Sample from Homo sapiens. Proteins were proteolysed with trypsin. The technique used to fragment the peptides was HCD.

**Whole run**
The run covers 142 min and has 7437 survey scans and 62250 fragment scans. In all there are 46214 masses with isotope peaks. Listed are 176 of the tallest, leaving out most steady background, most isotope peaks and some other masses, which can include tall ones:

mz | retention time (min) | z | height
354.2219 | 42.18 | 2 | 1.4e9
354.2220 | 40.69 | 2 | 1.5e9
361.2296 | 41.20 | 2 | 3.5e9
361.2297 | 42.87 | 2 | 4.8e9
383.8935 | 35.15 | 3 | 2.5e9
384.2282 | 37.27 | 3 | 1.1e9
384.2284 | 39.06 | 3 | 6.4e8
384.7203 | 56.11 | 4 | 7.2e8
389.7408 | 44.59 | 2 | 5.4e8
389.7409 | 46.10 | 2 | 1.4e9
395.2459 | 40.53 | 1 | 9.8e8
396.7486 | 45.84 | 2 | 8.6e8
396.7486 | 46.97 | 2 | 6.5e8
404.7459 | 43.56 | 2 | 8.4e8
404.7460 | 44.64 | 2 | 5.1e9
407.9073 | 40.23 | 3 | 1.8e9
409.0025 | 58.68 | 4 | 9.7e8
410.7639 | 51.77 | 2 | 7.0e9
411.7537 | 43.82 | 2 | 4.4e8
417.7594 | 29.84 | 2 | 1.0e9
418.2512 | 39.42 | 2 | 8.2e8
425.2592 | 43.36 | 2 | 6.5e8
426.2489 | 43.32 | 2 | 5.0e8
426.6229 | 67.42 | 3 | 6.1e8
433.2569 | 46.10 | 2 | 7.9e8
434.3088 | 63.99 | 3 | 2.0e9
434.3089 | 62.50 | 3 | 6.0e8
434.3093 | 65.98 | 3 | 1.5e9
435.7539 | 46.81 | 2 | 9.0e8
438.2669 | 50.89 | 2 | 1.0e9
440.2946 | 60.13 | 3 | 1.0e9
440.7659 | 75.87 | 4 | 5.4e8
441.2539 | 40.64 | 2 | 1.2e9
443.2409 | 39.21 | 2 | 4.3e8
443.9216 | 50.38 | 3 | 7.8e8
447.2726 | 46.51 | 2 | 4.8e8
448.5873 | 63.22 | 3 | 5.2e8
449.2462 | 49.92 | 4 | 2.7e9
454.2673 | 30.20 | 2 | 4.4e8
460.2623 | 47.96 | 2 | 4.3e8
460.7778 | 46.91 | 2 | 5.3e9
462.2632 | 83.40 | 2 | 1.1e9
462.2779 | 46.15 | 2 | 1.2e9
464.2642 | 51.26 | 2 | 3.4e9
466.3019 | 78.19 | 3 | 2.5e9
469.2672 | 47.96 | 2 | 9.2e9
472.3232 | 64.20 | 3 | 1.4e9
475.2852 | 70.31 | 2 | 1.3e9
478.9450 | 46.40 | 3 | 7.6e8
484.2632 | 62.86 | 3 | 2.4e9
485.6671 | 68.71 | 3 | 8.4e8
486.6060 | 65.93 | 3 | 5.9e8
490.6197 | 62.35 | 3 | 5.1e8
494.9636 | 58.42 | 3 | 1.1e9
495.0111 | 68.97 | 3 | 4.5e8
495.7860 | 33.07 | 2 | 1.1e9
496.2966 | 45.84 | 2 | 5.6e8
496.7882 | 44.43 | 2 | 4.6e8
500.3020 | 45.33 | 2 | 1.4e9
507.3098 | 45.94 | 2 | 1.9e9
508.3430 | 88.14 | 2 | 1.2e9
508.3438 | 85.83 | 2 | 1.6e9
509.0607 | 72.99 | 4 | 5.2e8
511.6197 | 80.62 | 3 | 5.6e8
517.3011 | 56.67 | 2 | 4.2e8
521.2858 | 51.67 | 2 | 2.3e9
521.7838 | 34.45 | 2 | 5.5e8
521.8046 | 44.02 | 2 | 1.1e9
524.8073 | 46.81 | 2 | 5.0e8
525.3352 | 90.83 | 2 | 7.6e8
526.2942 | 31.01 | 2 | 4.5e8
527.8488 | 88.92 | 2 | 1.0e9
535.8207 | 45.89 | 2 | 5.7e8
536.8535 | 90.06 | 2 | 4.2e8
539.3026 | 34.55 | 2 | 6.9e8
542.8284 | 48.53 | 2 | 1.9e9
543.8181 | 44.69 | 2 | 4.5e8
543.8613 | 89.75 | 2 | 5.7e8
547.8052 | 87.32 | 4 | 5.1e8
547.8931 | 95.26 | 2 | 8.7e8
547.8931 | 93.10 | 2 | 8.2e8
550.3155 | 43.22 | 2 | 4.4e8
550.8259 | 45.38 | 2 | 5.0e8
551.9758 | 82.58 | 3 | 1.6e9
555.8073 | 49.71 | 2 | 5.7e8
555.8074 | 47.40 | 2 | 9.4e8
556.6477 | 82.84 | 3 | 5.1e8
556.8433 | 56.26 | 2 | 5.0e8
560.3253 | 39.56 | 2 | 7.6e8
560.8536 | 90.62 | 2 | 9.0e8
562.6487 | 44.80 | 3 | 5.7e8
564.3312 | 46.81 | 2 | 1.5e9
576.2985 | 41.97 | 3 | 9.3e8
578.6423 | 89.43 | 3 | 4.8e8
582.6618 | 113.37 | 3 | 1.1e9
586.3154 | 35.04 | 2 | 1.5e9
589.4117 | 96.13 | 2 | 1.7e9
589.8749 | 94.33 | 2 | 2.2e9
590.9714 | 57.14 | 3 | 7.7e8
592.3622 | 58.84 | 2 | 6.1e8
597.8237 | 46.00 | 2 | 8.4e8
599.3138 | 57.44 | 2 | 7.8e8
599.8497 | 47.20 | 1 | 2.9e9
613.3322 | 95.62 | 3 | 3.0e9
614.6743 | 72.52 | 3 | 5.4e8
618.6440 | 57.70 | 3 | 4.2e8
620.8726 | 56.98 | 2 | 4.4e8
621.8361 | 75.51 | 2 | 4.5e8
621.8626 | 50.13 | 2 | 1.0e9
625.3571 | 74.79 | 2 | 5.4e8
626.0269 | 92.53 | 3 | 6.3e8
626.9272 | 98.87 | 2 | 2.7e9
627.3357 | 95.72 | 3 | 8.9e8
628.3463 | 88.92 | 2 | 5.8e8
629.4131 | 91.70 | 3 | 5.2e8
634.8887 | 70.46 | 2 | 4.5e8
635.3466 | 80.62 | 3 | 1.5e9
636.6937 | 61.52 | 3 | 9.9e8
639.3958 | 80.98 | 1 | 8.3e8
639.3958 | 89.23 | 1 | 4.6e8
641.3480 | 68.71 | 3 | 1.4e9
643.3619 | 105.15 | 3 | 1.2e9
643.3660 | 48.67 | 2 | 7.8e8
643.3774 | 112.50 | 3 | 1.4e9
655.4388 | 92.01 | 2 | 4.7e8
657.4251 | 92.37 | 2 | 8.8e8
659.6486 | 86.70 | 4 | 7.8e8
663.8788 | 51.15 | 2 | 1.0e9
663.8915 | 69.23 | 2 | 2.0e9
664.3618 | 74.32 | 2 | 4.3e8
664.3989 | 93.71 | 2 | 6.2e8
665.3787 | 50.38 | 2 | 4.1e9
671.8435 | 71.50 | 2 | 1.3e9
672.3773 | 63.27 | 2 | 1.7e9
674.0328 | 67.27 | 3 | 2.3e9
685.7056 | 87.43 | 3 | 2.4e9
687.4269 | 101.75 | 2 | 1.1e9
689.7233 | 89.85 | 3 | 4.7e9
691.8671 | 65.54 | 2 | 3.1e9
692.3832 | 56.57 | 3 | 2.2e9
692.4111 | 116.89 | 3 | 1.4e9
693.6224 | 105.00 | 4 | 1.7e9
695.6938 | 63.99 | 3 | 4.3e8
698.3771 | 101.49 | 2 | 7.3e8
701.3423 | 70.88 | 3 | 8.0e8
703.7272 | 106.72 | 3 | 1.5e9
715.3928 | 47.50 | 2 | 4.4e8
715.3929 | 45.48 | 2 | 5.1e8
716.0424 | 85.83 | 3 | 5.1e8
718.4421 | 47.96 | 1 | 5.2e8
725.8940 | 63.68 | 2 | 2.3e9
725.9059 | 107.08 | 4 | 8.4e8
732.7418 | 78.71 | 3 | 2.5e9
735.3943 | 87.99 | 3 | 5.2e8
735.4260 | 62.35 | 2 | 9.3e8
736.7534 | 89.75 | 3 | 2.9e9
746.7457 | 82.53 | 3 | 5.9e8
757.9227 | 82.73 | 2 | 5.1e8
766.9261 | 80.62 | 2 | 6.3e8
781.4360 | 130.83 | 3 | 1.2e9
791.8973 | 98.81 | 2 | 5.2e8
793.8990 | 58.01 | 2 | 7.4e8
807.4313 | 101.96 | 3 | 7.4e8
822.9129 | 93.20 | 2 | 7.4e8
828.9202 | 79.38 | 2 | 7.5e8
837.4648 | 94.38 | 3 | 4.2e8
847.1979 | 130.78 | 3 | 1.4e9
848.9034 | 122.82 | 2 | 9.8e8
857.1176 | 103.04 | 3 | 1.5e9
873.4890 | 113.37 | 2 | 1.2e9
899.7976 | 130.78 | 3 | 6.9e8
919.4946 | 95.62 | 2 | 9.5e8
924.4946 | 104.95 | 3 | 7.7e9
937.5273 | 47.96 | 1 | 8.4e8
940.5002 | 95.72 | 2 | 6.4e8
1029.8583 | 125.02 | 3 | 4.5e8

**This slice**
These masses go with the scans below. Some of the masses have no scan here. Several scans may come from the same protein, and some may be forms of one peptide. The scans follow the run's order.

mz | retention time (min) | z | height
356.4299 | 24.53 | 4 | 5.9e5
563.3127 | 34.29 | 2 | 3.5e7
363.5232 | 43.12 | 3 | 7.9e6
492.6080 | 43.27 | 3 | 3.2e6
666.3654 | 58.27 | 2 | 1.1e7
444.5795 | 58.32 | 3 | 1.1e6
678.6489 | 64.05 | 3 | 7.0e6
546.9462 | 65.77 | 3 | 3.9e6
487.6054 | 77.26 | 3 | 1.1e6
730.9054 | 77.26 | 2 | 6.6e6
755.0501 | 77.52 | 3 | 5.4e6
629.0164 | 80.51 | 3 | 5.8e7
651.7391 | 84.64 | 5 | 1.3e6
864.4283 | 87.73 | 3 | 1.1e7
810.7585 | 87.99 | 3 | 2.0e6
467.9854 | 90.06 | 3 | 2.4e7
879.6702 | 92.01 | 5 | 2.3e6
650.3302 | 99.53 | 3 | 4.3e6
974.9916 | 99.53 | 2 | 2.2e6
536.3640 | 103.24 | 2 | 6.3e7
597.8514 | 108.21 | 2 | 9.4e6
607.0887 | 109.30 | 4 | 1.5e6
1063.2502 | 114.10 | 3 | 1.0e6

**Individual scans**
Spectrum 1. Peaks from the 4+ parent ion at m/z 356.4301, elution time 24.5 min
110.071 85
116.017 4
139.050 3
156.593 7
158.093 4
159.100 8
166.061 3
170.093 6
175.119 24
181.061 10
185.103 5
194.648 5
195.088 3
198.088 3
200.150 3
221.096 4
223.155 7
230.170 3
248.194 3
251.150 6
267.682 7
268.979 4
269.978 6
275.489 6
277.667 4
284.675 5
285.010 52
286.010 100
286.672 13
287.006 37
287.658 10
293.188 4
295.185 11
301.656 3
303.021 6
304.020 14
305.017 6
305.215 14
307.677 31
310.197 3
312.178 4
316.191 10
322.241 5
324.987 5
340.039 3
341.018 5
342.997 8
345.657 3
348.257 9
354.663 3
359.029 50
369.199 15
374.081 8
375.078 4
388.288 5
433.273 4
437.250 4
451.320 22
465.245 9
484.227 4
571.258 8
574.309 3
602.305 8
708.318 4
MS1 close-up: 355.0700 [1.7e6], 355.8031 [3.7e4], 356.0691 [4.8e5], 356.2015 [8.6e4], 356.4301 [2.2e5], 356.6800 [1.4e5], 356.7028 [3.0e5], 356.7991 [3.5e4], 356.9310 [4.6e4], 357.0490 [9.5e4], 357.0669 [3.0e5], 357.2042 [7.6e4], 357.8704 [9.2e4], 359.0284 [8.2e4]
Putative peptide: [TMTpro]-C[Carbamidomethyl]HIHSDGHR
Estimated confidence: 0.99
Annotated peaks:
110.071  imm(H)
156.593  y_2^2
158.093  y_1-17
175.119  y_1
185.103  y_3^2
301.656  b_2^2
305.215  whole tag
312.178  y_2
345.657  y_6-18^2
354.663  y_6^2
369.199  y_3
437.250  a_1
465.245  b_1
484.227  y_4
571.258  y_5
574.309  a_2
602.305  b_2
708.318  y_6

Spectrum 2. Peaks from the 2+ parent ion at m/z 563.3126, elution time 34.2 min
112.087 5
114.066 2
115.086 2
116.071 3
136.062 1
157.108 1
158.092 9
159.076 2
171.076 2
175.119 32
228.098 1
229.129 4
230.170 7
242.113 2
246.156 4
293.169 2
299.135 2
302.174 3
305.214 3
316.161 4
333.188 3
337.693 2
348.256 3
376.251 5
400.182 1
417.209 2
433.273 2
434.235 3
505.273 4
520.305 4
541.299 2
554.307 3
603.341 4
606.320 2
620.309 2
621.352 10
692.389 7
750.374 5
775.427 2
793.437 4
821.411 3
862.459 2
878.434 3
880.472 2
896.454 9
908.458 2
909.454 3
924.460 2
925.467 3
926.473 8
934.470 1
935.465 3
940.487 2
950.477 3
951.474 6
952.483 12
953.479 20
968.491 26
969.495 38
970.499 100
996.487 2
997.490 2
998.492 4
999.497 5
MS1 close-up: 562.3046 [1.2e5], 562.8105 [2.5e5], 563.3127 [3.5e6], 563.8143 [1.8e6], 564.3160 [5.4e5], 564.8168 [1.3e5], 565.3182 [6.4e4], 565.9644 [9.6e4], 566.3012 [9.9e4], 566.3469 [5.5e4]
Putative peptide: [TMTpro]-AGSTATSAR
Estimated confidence: 0.99
Annotated peaks:
112.087  imm(R-17)
157.108  y_1-18
158.092  y_1-17
175.119  y_1
229.129  y_2-17
246.156  y_2
305.214  whole tag
316.161  y_3-17
333.188  y_3
348.256  a_1
376.251  b_1
417.209  y_4-17
433.273  b_2
434.235  y_4
505.273  y_5
520.305  b_3
554.307  prec-18^2
603.341  b_4-18
606.320  y_6
621.352  b_4
692.389  b_5
750.374  y_8
775.427  b_6-18
793.437  b_6
862.459  b_7-18
880.472  b_7

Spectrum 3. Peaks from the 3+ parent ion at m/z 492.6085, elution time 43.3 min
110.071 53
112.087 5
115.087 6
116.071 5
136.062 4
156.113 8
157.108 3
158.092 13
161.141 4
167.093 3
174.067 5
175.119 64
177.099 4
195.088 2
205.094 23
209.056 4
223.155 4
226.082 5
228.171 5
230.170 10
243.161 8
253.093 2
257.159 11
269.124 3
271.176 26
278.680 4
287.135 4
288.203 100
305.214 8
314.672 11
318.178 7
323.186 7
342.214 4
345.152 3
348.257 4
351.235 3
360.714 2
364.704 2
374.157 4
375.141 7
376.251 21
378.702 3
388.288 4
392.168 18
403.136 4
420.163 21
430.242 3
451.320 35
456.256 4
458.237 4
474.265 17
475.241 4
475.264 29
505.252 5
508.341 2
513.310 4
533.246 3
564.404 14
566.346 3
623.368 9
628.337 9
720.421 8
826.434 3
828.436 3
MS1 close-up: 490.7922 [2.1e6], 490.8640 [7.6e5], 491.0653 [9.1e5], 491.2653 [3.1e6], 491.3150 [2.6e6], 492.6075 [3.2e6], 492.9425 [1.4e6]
Putative peptide: [TMTpro]-AHDQPGDK[TMTpro]
Estimated confidence: 0.99
Annotated peaks:
110.071  imm(H)
257.159  b_2^2
305.214  whole tag
314.672  b_3^2
348.257  a_1
360.714  y_4^2
376.251  b_1
378.702  b_4^2
451.320  y_1
513.310  b_2
566.346  y_2
623.368  y_3
628.337  b_3
720.421  y_4

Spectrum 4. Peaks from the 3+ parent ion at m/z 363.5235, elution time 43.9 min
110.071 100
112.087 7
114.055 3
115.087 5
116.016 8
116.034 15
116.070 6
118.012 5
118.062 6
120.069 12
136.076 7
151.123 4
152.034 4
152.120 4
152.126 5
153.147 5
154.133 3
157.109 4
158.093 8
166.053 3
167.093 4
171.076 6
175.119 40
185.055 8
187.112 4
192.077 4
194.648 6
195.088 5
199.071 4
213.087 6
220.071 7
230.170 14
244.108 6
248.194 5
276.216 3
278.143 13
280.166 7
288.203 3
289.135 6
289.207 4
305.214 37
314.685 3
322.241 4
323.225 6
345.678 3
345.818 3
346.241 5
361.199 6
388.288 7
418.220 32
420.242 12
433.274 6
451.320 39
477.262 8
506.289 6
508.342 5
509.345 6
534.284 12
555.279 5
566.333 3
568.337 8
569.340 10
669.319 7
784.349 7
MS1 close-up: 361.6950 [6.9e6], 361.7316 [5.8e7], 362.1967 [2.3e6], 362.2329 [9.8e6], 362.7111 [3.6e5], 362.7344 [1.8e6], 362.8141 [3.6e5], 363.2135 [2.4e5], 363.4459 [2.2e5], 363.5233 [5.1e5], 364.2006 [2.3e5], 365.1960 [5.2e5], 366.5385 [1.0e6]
Putative peptide: [TMTpro]-N[Deamidated]GGHGWR
Estimated confidence: 0.99
Annotated peaks:
110.071  imm(H)
112.087  imm(R-17)
157.109  y_1-18
158.093  y_1-17
167.093  internal GH-28
175.119  y_1
195.088  internal GH
244.108  internal GW
278.143  y_4^2
305.214  whole tag
361.199  y_2
418.220  y_3
420.242  b_1
477.262  b_2
506.289  a_3
534.284  b_3
555.279  y_4
669.319  y_6

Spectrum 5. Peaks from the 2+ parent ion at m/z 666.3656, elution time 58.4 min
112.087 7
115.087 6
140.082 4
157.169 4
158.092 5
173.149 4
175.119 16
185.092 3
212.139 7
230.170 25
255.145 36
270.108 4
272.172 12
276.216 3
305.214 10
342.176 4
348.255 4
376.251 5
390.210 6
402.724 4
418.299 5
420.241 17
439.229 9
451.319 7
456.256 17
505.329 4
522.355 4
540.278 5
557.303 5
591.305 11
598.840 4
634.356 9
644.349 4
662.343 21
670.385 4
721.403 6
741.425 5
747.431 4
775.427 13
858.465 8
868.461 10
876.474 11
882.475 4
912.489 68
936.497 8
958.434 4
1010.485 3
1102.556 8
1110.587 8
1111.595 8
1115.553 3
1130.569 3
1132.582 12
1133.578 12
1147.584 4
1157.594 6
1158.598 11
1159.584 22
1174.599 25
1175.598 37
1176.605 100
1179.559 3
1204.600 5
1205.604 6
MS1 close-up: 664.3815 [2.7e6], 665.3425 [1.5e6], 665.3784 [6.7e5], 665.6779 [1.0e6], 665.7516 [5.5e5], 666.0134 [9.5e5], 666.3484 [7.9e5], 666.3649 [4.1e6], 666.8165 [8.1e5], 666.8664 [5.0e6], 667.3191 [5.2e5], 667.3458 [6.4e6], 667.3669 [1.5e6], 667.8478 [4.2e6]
Putative peptide: [TMTpro]-DGNALTPSPR
Estimated confidence: 0.99
Annotated peaks:
112.087  imm(R-17)
158.092  y_1-17
175.119  y_1
255.145  y_2-17
272.172  y_2
305.214  whole tag
342.176  y_3-17
420.241  b_1
439.229  y_4-17
456.256  y_4
540.278  y_5-17
557.303  y_5
591.305  b_3
662.343  b_4
670.385  y_6
741.425  y_7
747.431  a_5
775.427  b_5
858.465  b_6-18
876.474  b_6
912.489  y_9

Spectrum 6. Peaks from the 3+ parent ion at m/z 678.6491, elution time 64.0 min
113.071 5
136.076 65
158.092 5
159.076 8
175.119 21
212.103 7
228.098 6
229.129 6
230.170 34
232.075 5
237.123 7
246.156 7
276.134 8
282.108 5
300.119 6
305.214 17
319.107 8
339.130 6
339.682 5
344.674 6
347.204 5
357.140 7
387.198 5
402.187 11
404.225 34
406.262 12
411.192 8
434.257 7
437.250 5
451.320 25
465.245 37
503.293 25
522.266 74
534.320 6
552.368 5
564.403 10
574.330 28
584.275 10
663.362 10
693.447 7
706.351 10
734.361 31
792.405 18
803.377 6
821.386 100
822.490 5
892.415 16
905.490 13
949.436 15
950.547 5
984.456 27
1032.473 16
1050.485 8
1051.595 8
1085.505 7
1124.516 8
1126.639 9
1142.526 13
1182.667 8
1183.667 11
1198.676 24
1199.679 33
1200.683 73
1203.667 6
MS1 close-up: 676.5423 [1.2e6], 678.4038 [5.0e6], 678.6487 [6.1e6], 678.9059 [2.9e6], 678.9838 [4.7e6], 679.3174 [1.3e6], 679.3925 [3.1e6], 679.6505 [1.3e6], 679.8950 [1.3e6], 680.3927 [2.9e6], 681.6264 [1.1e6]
Putative peptide: [TMTpro]-C[Carbamidomethyl]GPSDAGTYSC[Carbamidomethyl]AVGTAR
Estimated confidence: 0.99
Annotated peaks:
136.076  imm(Y)
158.092  y_1-17
159.076  internal GT
175.119  y_1
229.129  y_2-17
232.075  internal C[Carbamidomethyl]A
246.156  y_2
282.108  internal PSD-18
300.119  internal PSD
305.214  whole tag
319.107  internal SC[Carbamidomethyl]A
347.204  y_3
357.140  internal GPSD
387.198  y_4-17
404.225  y_4
437.250  a_1
465.245  b_1
503.293  y_5
522.266  b_2
574.330  y_6
706.351  b_4
734.361  y_7
892.415  b_6
949.436  b_7
984.456  y_9
1032.473  b_8-18
1050.485  b_8
1085.505  y_10
1124.516  y_11-18
1142.526  y_11

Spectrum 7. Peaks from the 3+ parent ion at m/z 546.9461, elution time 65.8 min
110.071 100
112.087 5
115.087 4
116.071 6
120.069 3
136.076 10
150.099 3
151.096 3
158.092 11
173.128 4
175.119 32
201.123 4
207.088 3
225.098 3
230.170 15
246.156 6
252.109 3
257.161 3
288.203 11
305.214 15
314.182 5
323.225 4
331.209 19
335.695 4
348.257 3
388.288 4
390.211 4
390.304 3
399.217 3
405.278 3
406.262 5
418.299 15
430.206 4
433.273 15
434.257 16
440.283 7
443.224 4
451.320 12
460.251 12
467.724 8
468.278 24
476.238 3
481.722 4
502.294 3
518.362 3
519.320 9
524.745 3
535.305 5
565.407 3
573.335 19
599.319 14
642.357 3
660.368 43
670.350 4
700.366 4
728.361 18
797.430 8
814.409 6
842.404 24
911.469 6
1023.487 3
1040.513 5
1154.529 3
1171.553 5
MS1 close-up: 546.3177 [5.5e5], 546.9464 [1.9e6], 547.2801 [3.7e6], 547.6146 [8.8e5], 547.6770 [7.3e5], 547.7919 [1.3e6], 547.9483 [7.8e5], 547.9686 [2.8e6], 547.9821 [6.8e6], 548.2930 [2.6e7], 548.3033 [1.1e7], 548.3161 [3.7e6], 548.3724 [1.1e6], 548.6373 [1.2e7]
Putative peptide: [TMTpro]-YMENHSIEGVR
Estimated confidence: 0.99
Annotated peaks:
110.071  imm(H)
112.087  imm(R-17)
136.076  imm(Y)
158.092  y_1-17
173.128  internal SI-28
175.119  y_1
201.123  internal SI
207.088  internal HS-18
225.098  internal HS
252.109  internal NH
257.161  y_2-17
305.214  whole tag
314.182  y_3-17
331.209  y_3
390.211  y_7-18^2
399.217  y_7^2
440.283  a_1
443.224  y_4-17
460.251  y_4
468.278  b_1
481.722  b_5-17^2
524.745  b_6-18^2
573.335  y_5
599.319  b_2
642.357  y_6-18
660.368  y_6
700.366  a_3
728.361  b_3
797.430  y_7
814.409  a_4
842.404  b_4
911.469  y_8
1023.487  y_9-17
1040.513  y_9
1154.529  y_10-17
1171.553  y_10

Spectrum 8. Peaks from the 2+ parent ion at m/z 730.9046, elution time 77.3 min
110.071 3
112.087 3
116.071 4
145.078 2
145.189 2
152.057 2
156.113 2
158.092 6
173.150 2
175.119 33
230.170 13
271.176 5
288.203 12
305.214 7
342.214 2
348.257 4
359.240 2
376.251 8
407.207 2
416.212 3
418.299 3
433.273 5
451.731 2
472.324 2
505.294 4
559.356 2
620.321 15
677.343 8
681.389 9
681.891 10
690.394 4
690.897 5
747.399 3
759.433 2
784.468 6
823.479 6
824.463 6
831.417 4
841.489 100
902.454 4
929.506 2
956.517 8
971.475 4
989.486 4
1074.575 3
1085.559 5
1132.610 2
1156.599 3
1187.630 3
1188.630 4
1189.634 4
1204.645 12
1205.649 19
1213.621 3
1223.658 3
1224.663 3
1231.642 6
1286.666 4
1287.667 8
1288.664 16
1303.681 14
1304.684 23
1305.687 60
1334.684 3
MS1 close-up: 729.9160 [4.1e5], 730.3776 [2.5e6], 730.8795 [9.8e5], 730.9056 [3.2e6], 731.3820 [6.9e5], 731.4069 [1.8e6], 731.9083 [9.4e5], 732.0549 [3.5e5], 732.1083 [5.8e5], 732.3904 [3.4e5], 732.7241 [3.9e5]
Putative peptide: [TMTpro]-AEDGPGASLALR
Estimated confidence: 0.99
Annotated peaks:
112.087  imm(R-17)
158.092  y_1-17
175.119  y_1
271.176  y_2-17
288.203  y_2
305.214  whole tag
342.214  y_3-17
348.257  a_1
359.240  y_3
376.251  b_1
472.324  y_4
505.294  b_2
559.356  y_5
620.321  b_3
677.343  b_4
784.468  y_8
823.479  y_9-18
824.463  y_9-17
831.417  b_6
841.489  y_9
902.454  b_7
956.517  y_10
971.475  b_8-18
989.486  b_8
1085.559  y_11

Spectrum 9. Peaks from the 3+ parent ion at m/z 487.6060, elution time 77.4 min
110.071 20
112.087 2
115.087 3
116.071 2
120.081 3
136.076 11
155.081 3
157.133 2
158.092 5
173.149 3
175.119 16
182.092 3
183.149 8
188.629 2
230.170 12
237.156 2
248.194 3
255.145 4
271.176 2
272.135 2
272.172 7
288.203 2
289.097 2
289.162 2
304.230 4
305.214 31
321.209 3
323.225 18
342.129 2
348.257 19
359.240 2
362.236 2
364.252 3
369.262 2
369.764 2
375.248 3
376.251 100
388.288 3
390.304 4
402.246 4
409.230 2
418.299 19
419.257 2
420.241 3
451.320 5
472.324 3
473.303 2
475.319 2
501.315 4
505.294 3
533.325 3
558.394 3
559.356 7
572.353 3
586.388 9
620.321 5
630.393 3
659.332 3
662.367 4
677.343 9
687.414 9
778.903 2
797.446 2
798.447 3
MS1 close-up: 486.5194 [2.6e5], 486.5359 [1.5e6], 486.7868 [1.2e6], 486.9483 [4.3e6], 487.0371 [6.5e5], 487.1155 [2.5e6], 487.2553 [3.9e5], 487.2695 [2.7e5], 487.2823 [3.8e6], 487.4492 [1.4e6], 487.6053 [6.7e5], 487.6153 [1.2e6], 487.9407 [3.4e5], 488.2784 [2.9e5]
The same neutral mass as scan 8, at another charge and at about the same time. The peaks in common include scan 8's b_2, b_3, b_4, y_1, y_2, y_3, y_4 and y_5.
Putative peptide: [TMTpro]-AEDGPGASLALR
Estimated confidence: 0.99
Annotated peaks:
112.087  imm(R-17)
155.081  internal GP
158.092  y_1-17
175.119  y_1
271.176  y_2-17
288.203  y_2
305.214  whole tag
348.257  a_1
359.240  y_3
376.251  b_1
472.324  y_4
505.294  b_2
559.356  y_5
620.321  b_3
630.393  y_6
659.332  b_4-18
677.343  b_4
687.414  y_7

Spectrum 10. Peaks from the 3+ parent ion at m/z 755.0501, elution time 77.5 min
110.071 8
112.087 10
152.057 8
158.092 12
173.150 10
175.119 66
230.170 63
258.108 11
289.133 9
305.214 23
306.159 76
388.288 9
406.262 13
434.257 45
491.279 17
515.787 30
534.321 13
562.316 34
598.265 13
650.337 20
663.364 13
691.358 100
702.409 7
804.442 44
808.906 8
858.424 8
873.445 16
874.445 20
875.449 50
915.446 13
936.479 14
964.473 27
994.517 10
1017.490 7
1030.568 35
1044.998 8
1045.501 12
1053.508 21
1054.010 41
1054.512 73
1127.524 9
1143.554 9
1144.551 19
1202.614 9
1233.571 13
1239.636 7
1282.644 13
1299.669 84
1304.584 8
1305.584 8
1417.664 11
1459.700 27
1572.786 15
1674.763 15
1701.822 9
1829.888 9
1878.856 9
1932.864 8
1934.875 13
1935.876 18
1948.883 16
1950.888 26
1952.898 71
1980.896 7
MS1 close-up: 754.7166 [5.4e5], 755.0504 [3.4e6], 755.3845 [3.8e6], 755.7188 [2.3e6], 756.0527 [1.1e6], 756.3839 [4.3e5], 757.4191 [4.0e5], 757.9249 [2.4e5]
Putative peptide: [TMTpro]-EGAELC[Carbamidomethyl]PGDK[TMTpro]YEMR
Estimated confidence: 0.99
Annotated peaks:
112.087  imm(R-17)
158.092  y_1-17
175.119  y_1
258.108  internal GAE
289.133  y_2-17
305.214  whole tag
306.159  y_2
406.262  a_1
434.257  b_1
491.279  b_2
515.787  y_5^2
534.321  a_3
562.316  b_3
598.265  y_4
650.337  y_8^2
663.364  a_4
691.358  b_4
702.409  internal PGDK[TMTpro]
804.442  b_5
915.446  y_13^2
936.479  a_6
964.473  b_6
994.517  internal PGDK[TMTpro]YE
1030.568  y_5
1202.614  y_7
1233.571  b_9
1282.644  y_8-17
1299.669  y_8
1459.700  y_9
1572.786  y_10
1701.822  y_11
1829.888  y_13

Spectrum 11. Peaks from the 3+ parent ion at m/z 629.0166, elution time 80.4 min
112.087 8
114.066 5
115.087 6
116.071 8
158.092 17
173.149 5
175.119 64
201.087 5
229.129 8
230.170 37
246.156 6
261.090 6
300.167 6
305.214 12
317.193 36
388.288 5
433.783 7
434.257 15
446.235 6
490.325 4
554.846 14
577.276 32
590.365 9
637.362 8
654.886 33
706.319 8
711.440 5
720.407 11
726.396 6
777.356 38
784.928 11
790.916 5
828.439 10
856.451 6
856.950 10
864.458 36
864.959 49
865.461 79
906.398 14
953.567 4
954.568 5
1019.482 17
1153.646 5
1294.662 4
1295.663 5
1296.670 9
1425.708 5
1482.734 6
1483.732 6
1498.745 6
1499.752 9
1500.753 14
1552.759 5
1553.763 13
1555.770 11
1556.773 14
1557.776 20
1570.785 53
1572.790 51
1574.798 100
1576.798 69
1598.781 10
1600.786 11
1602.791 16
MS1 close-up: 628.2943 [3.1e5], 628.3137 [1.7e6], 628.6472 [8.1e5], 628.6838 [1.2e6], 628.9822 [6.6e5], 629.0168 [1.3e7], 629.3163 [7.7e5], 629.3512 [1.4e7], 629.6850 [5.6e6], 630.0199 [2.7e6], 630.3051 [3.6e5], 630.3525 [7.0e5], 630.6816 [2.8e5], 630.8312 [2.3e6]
Putative peptide: [TMTpro]-EK[TMTpro]LEAEMEAAR
Estimated confidence: 0.99
Annotated peaks:
112.087  imm(R-17)
158.092  y_1-17
175.119  y_1
229.129  y_2-17
246.156  y_2
300.167  y_3-17
305.214  whole tag
317.193  y_3
433.783  b_2^2
434.257  b_1
446.235  y_4
490.325  b_3^2
554.846  b_4^2
577.276  y_5
590.365  b_5^2
654.886  b_6^2
706.319  y_6
720.407  b_7^2
726.396  y_10^2
777.356  y_7
784.928  b_8^2
906.398  y_8
1019.482  y_9

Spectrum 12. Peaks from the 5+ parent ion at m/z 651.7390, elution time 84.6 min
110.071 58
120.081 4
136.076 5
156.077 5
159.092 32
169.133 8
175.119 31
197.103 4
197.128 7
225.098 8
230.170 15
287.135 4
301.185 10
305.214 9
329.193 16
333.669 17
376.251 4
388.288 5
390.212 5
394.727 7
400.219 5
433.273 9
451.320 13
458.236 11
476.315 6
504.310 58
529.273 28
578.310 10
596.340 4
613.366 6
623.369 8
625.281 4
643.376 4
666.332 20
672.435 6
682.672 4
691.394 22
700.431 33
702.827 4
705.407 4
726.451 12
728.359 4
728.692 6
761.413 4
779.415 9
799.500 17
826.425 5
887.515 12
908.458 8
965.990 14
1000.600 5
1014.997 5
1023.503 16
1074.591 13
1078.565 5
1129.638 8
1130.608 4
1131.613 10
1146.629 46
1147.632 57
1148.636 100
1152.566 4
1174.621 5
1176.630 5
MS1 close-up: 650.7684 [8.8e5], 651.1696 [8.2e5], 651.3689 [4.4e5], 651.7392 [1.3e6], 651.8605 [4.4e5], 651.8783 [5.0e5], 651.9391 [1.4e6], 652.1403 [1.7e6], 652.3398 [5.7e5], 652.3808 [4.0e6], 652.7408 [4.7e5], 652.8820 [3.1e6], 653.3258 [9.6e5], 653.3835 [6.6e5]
Putative peptide: [TMTpro]-AGAPVVWSHN[Deamidated]GRPVQEGEGLELHAEGPR
Estimated confidence: 0.98
Annotated peaks:
110.071  imm(H)
159.092  imm(W)
169.133  internal PV-28
175.119  y_1
197.103  internal SH-28
197.128  internal PV
225.098  internal SH
305.214  whole tag
329.193  y_3
333.669  y_6^2
376.251  b_1
390.212  y_7^2
433.273  b_2
458.236  y_4
476.315  a_3
504.310  b_3
529.273  y_5
666.332  y_6
672.435  a_5
682.672  y_19^3
700.431  b_5
728.359  y_20^3
728.692  y_20^3 iso1
779.415  y_7
799.500  b_6
908.458  y_8
965.990  y_18^2
1014.997  y_19-17^2
1023.503  y_19^2
1078.565  y_10

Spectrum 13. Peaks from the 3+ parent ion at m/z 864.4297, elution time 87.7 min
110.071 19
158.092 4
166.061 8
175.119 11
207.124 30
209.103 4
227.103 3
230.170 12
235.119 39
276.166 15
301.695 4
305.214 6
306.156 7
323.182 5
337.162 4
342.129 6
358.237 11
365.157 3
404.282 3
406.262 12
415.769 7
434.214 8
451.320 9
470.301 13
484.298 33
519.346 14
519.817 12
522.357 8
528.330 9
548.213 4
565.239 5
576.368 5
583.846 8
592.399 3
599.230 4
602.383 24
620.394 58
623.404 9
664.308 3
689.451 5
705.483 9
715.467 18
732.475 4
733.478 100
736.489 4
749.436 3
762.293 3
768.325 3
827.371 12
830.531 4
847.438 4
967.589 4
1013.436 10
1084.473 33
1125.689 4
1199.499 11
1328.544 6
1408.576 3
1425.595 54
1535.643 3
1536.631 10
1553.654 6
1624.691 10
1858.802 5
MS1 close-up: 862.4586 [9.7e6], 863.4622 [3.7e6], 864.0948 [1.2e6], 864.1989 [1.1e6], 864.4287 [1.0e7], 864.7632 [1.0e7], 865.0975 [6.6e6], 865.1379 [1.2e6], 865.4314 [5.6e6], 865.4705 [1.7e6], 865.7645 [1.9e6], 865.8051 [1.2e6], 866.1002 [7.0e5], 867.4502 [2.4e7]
Putative peptide: [TMTpro]-TLTLPHAQPEDAGEYVC[Carbamidomethyl]ETR
Estimated confidence: 0.99
Annotated peaks:
110.071  imm(H)
158.092  y_1-17
175.119  y_1
207.124  internal PH-28
209.103  internal HA
227.103  internal PE
235.119  internal PH
276.166  y_2
305.214  whole tag
306.156  internal PHA
337.162  internal HAQ
342.129  internal PED
406.262  b_1
434.214  internal PHAQ
484.298  b_6^2
519.346  b_2
519.817  b_7^2
548.213  y_4-17
565.239  y_4
583.846  b_8^2
592.399  a_3
599.230  internal PEDAGE
602.383  b_3-18
620.394  b_3
664.308  y_5
705.483  a_4
715.467  b_4-18
733.478  b_4
768.325  y_13-18^2
827.371  y_6
830.531  b_5
967.589  b_6
1013.436  y_8
1084.473  y_9
1199.499  y_10
1328.544  y_11
1408.576  y_12-17
1425.595  y_12
1535.643  y_13-18
1536.631  y_13-17
1553.654  y_13
1624.691  y_14
1858.802  y_16

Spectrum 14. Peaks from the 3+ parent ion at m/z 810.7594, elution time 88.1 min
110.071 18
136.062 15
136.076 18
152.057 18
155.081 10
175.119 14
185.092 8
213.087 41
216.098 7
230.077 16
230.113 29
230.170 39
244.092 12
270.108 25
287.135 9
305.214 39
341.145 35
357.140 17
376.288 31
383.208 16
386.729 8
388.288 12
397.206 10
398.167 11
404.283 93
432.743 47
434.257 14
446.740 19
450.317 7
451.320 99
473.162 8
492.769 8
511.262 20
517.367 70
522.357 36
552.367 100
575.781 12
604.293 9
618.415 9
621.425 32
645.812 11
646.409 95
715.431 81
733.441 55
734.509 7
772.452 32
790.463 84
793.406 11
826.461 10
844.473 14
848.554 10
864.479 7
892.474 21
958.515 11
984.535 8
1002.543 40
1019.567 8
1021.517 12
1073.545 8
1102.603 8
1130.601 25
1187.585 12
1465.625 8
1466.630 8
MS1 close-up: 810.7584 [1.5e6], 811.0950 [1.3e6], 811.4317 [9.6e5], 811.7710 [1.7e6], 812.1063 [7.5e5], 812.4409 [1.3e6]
Putative peptide: [TMTpro]-VIESGPDQLNDNEYTK[TMTpro]
Estimated confidence: 0.99
Annotated peaks:
136.076  imm(Y)
155.081  internal GP
185.092  internal PD-28
213.087  internal PD
216.098  internal DQ-28
230.077  internal ND
244.092  internal DQ
270.108  internal GPD
305.214  whole tag
341.145  internal PDQ
357.140  internal SGPD
376.288  a_1
398.167  internal GPDQ
404.283  b_1
451.320  y_1
473.162  internal NDNE
517.367  b_2
552.367  y_2
618.415  a_3
646.409  b_3
715.431  y_3
733.441  b_4
772.452  b_5-18
790.463  b_5
826.461  y_4-18
844.473  y_4
958.515  y_5
984.535  b_7-18
1002.543  b_7
1073.545  y_6
1102.603  a_8
1130.601  b_8
1187.585  y_7

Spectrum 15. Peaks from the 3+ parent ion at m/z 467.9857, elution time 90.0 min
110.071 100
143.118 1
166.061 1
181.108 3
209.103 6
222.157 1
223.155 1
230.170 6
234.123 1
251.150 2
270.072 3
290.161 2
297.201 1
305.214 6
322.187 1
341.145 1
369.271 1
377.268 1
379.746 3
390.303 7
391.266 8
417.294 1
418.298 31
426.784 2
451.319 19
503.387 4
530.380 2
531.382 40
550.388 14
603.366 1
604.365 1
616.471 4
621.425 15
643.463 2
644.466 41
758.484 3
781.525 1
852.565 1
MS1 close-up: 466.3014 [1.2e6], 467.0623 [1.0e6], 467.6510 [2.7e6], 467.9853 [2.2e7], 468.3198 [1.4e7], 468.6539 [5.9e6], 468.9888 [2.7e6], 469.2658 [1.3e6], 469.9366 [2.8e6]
Putative peptide: [TMTpro]-LILHAVK[TMTpro]
Estimated confidence: 0.99
Annotated peaks:
110.071  imm(H)
181.108  internal HA-28
209.103  internal HA
223.155  internal LH-28
251.150  internal LH
305.214  whole tag
322.187  internal LHA
379.746  y_4^2
390.303  a_1
391.266  b_4^2
418.298  b_1
426.784  b_5^2
451.319  y_1
503.387  a_2
531.382  b_2
550.388  y_2
616.471  a_3
621.425  y_3
644.466  b_3
758.484  y_4
781.525  b_4
852.565  b_5

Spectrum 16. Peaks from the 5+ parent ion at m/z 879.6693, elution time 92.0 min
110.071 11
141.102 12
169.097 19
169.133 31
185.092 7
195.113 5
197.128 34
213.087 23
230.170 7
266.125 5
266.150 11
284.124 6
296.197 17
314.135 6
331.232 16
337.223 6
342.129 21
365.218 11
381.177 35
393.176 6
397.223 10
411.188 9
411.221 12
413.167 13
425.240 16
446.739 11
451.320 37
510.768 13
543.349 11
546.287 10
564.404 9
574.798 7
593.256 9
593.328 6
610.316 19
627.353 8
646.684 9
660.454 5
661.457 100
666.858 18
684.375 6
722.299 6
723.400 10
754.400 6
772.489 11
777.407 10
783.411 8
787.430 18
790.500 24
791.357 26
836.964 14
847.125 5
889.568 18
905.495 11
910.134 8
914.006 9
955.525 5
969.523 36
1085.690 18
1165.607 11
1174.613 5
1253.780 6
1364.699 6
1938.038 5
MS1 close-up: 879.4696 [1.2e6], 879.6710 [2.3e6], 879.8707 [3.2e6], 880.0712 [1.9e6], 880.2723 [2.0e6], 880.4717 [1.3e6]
Putative peptide: [TMTpro]-NAHGHAQAGALLQVHQPPESPPADPDEAPAPVVEPLK[TMTpro] selected as M+1
Estimated confidence: 0.99
Annotated peaks:
110.071  imm(H)
141.102  internal PA-28
169.097  internal PA
169.133  internal PV-28
185.092  internal SP
195.113  internal PP
197.128  internal PV
213.087  internal DP
266.125  internal HQ
266.150  internal PPA
284.124  internal PAD
296.197  internal PVV
314.135  internal PES
331.232  y_3^2
342.129  internal PDE
365.218  internal PAPV
381.177  internal PPAD
411.188  internal PPES
411.221  b_5^2
413.167  internal PDEA
425.240  internal PVVE
446.739  b_6^2
451.320  y_1
510.768  b_7^2
543.349  y_7^2
546.287  b_8^2
564.404  y_2
574.798  b_9^2
593.256  internal PPADPD
593.328  internal PAPVVE
610.316  b_10^2
627.353  b_3
646.684  b_16^3
661.457  y_3
666.858  b_11^2
684.375  b_4
723.400  b_12^2
754.400  b_19^3
772.489  y_4-18
783.411  b_20^3
787.430  b_13^2
790.500  y_4
836.964  b_14^2
889.568  y_5
905.495  b_15^2
910.134  b_24^3
969.523  b_16^2
1085.690  y_7
1165.607  b_20-18^2
1174.613  b_20^2
1253.780  y_9
1364.699  b_24^2
1938.038  b_16

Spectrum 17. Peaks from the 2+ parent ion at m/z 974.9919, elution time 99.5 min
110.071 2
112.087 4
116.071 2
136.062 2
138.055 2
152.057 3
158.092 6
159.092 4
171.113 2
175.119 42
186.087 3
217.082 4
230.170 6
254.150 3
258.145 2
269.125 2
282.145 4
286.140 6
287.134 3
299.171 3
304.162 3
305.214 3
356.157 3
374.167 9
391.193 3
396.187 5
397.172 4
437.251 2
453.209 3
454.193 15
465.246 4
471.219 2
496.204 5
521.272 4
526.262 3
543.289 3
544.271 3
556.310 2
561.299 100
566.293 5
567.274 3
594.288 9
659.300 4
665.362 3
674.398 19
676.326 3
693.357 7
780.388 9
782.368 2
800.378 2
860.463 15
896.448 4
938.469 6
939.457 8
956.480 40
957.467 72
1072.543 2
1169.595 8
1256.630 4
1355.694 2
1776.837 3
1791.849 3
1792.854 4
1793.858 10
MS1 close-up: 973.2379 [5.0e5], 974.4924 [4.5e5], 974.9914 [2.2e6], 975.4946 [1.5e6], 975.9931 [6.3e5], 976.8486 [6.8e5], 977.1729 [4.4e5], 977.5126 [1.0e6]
Putative peptide: [TMTpro]-C[Carbamidomethyl]EVSPPDADVTWLR
Estimated confidence: 0.99
Annotated peaks:
112.087  imm(R-17)
158.092  y_1-17
159.092  imm(W)
175.119  y_1
282.145  internal SPP
286.140  internal ADV
305.214  whole tag
397.172  internal SPPD
437.251  a_1
465.246  b_1
496.204  internal PPDAD
566.293  a_2
594.288  b_2
665.362  a_3
674.398  y_5
693.357  b_3
780.388  b_4
860.463  y_7
956.480  b_6-18
1072.543  y_9
1169.595  y_10
1256.630  y_11
1355.694  y_12

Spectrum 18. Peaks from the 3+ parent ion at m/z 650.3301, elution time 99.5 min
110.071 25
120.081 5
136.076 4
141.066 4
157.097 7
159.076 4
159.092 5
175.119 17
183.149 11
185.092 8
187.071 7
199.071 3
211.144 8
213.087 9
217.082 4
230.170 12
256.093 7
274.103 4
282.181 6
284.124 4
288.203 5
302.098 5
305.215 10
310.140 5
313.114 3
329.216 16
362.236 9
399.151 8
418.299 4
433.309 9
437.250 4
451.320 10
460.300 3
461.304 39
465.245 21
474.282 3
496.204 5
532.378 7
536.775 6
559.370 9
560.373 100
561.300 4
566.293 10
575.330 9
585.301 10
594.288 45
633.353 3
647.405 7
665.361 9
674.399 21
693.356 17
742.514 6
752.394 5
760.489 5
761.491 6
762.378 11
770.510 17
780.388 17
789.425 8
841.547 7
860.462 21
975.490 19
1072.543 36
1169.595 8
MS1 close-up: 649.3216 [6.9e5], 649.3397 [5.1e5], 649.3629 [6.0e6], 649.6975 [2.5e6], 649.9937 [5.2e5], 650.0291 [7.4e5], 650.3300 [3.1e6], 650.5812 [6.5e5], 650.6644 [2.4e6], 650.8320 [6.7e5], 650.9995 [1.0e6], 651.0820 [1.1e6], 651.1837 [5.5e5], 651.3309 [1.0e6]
Same neutral mass as scan 17, at another charge and at about the same time. Recurring here: that scan's b_2, b_3, b_4, y_1, y_5, y_7, y_9 and y_10.
Putative peptide: [TMTpro]-C[Carbamidomethyl]EVSPPDADVTWLR
Estimated confidence: 0.99
Annotated peaks:
157.097  internal SP-28
159.076  internal DA-28
159.092  imm(W)
175.119  y_1
185.092  internal SP
187.071  internal DA
213.087  internal PD
284.124  internal PDA
288.203  y_2
302.098  internal DAD
305.215  whole tag
310.140  internal PPD
399.151  internal PDAD
437.250  a_1
465.245  b_1
474.282  y_3
496.204  internal PPDAD
536.775  y_9^2
566.293  a_2
575.330  y_4
585.301  y_10^2
594.288  b_2
665.361  a_3
674.399  y_5
693.356  b_3
752.394  a_4
762.378  b_4-18
780.388  b_4
789.425  y_6
860.462  y_7
975.490  y_8
1072.543  y_9
1169.595  y_10

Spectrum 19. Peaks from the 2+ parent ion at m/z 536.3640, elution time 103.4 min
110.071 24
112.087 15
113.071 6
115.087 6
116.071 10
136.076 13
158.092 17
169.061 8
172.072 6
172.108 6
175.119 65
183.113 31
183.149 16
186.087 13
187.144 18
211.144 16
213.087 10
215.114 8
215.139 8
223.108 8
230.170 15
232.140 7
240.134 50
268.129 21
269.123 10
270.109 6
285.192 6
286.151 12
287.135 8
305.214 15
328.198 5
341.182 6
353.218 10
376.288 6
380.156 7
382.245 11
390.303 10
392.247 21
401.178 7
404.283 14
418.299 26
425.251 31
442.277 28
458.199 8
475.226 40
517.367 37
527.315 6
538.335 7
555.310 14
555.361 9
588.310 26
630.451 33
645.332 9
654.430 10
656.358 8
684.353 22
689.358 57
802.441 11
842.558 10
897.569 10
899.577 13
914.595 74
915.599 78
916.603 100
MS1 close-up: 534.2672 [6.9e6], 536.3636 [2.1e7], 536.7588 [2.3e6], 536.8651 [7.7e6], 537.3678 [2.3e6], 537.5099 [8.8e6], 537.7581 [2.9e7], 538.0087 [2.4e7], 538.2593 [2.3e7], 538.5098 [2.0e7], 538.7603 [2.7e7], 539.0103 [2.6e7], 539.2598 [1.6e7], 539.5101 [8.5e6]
Putative peptide: [TMTpro]-LVLPLGR
Estimated confidence: 0.95
Annotated peaks:
112.087  imm(R-17)
158.092  y_1-17
175.119  y_1
215.114  y_2-17
232.140  y_2
305.214  whole tag
328.198  y_3-17
390.303  a_1
418.299  b_1
425.251  y_4-17
442.277  y_4
517.367  b_2
538.335  y_5-17
555.361  y_5
630.451  b_3
654.430  y_6

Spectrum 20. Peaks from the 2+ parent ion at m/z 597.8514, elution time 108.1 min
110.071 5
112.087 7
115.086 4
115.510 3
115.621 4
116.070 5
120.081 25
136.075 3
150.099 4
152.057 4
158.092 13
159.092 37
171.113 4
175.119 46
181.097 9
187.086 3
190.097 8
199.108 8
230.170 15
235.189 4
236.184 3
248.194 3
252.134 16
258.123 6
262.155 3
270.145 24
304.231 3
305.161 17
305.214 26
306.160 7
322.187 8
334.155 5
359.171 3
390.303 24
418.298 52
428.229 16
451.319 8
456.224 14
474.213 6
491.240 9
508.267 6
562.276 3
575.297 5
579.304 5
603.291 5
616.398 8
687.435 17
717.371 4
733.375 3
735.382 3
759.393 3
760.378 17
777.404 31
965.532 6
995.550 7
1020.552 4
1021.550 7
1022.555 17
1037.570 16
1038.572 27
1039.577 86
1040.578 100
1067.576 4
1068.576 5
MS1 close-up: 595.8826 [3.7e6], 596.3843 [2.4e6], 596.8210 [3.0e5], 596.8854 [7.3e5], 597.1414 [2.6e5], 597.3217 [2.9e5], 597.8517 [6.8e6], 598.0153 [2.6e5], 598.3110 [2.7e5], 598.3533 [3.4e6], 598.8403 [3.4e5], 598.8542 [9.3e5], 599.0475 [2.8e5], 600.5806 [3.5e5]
Putative peptide: [TMTpro]-IPTAWFR
Estimated confidence: 0.99
Annotated peaks:
112.087  imm(R-17)
120.081  imm(F)
158.092  y_1-17
159.092  imm(W)
175.119  y_1
252.134  internal PTA-18
270.145  internal PTA
305.161  y_2-17
305.214  whole tag
322.187  y_2
359.171  internal TAW
390.303  a_1
418.298  b_1
456.224  internal PTAW
491.240  y_3-17
508.267  y_3
562.276  y_4-17
579.304  y_4
603.291  internal PTAWF
616.398  b_3
687.435  b_4
759.393  y_6-18
760.378  y_6-17
777.404  y_6

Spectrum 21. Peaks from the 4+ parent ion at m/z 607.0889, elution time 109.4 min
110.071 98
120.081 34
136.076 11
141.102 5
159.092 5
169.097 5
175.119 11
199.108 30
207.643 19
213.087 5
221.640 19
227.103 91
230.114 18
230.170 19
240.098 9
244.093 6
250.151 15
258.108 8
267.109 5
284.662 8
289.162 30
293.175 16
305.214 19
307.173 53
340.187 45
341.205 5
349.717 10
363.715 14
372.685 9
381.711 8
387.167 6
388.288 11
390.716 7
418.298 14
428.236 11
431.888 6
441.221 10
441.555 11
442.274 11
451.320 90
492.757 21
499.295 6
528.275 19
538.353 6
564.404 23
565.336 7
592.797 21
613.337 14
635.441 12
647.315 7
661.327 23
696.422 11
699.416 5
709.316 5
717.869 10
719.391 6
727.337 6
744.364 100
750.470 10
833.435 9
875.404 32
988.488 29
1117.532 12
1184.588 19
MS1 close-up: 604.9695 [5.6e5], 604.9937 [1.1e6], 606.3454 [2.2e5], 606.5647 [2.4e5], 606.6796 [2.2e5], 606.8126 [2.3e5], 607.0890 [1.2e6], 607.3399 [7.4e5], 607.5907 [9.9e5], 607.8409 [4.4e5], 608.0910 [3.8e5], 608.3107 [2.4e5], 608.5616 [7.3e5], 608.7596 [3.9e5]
Putative peptide: [TMTpro]-HGNLEEAEHLLQDAIK[TMTpro]
Estimated confidence: 0.99
Annotated peaks:
110.071  imm(H)
221.640  b_1^2
244.093  internal QD
250.151  b_2^2
267.109  internal EH
305.214  whole tag
307.173  b_3^2
363.715  b_4^2
428.236  b_5^2
441.221  b_9^3
441.555  b_9^3 iso1
442.274  b_1
451.320  y_1
492.757  b_6^2
499.295  b_2
528.275  b_7^2
564.404  y_2
592.797  b_8^2
613.337  b_3
635.441  y_3
661.327  b_9^2
717.869  b_10^2
750.470  y_4
1184.588  b_8

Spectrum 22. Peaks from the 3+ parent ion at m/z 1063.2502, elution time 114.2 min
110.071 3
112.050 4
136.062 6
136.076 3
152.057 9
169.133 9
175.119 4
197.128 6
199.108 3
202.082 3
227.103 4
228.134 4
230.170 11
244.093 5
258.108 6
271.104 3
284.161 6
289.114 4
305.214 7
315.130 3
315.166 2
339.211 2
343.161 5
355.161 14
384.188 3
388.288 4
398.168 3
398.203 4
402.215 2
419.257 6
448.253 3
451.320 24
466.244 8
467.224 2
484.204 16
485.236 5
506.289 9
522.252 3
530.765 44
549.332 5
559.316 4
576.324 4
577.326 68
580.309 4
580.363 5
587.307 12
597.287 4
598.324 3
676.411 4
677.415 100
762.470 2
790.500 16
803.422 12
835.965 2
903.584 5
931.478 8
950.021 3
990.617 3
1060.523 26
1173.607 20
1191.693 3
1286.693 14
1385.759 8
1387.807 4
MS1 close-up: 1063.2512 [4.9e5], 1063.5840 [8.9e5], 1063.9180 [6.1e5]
Putative peptide: [TMTpro]-NSAPEQELLVQDATPVSNSLLPEK[TMTpro]
Estimated confidence: 0.99
Annotated peaks:
169.133  internal PV-28
197.128  internal PV
199.108  internal TP
202.082  internal SN
227.103  internal PE
228.134  internal VQ
244.093  internal QD
258.108  internal EQ
271.104  internal SNS-18
284.161  internal PVS
289.114  internal SNS
305.214  whole tag
315.130  internal QDA
315.166  internal NSL
339.211  y_3^2
343.161  internal VQD
355.161  internal PEQ
398.203  internal PVSN
419.257  b_1
451.320  y_1
484.204  internal PEQE
485.236  internal PVSNS
506.289  b_2
549.332  a_3
559.316  b_3-18
577.326  b_3
580.363  y_2
597.287  internal PEQEL
598.324  internal PVSNSL
677.415  y_3
790.500  y_4
803.422  b_5
903.584  y_5
931.478  b_6
990.617  y_6
1060.523  b_7
1173.607  b_8
1191.693  y_8
1286.693  b_9
1385.759  b_10
1387.807  y_10

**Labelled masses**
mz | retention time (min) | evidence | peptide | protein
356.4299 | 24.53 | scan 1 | [TMTpro]-C[Carbamidomethyl]HIHSDGHR | OBSL1
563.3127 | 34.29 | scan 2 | [TMTpro]-AGSTATSAR | OBSL1
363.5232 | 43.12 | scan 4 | [TMTpro]-N[Deamidated]GGHGWR | NPNT
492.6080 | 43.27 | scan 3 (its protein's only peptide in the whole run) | [TMTpro]-AHDQPGDK[TMTpro] | FADS3 (rests on one peptide)
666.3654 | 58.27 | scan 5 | [TMTpro]-DGNALTPSPR | OBSL1
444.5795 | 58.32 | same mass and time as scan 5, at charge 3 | [TMTpro]-DGNALTPSPR | OBSL1
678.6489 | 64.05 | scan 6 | [TMTpro]-C[Carbamidomethyl]GPSDAGTYSC[Carbamidomethyl]AVGTAR | OBSL1
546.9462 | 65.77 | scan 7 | [TMTpro]-YMENHSIEGVR | PRPF39
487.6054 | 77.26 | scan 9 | [TMTpro]-AEDGPGASLALR | OBSL1
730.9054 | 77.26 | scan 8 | [TMTpro]-AEDGPGASLALR | OBSL1
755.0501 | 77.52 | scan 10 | [TMTpro]-EGAELC[Carbamidomethyl]PGDK[TMTpro]YEMR | OBSL1
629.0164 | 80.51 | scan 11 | [TMTpro]-EK[TMTpro]LEAEMEAAR | PSPC1
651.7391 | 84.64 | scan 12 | [TMTpro]-AGAPVVWSHN[Deamidated]GRPVQEGEGLELHAEGPR | OBSL1
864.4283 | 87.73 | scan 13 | [TMTpro]-TLTLPHAQPEDAGEYVC[Carbamidomethyl]ETR | OBSL1
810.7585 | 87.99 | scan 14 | [TMTpro]-VIESGPDQLNDNEYTK[TMTpro] | PDP1
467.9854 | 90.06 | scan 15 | [TMTpro]-LILHAVK[TMTpro] | OBSL1
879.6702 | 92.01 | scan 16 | [TMTpro]-NAHGHAQAGALLQVHQPPESPPADPDEAPAPVVEPLK[TMTpro] selected as M+1 | OBSL1
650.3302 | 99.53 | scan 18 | [TMTpro]-C[Carbamidomethyl]EVSPPDADVTWLR | OBSL1
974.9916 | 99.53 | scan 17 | [TMTpro]-C[Carbamidomethyl]EVSPPDADVTWLR | OBSL1
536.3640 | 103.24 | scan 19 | [TMTpro]-LVLPLGR | NPNT
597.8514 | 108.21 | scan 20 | [TMTpro]-IPTAWFR | OBSL1
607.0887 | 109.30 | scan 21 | [TMTpro]-HGNLEEAEHLLQDAIK[TMTpro] | PRPF39
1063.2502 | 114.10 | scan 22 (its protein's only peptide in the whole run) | [TMTpro]-NSAPEQELLVQDATPVSNSLLPEK[TMTpro] | GFOD1 (rests on one peptide)

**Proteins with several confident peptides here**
- Scans 1, 2, 5, 6, 8, 9, 10, 12, 13, 15, 16, 17, 18 and 20: 12 peptides of Obscurin-like protein 1 (OBSL1, O75147). These scans cover residues 184-195, 213-249, 369-375, 681-687, 1137-1156, 1200-1227, 1381-1394, 1433-1441, 1585-1593, 1664-1673, 1690-1706 and 1844-1857 of its 1896 residues.
- Scans 4 and 19: 2 peptides of Nephronectin (NPNT, Q6UXI9). These scans cover residues 468-474 and 515-521 of its 565 residues.
- Scans 7 and 21: 2 peptides of Pre-mRNA-processing factor 39 (PRPF39, Q86UA1). These scans cover residues 396-406 and 468-483 of its 669 residues.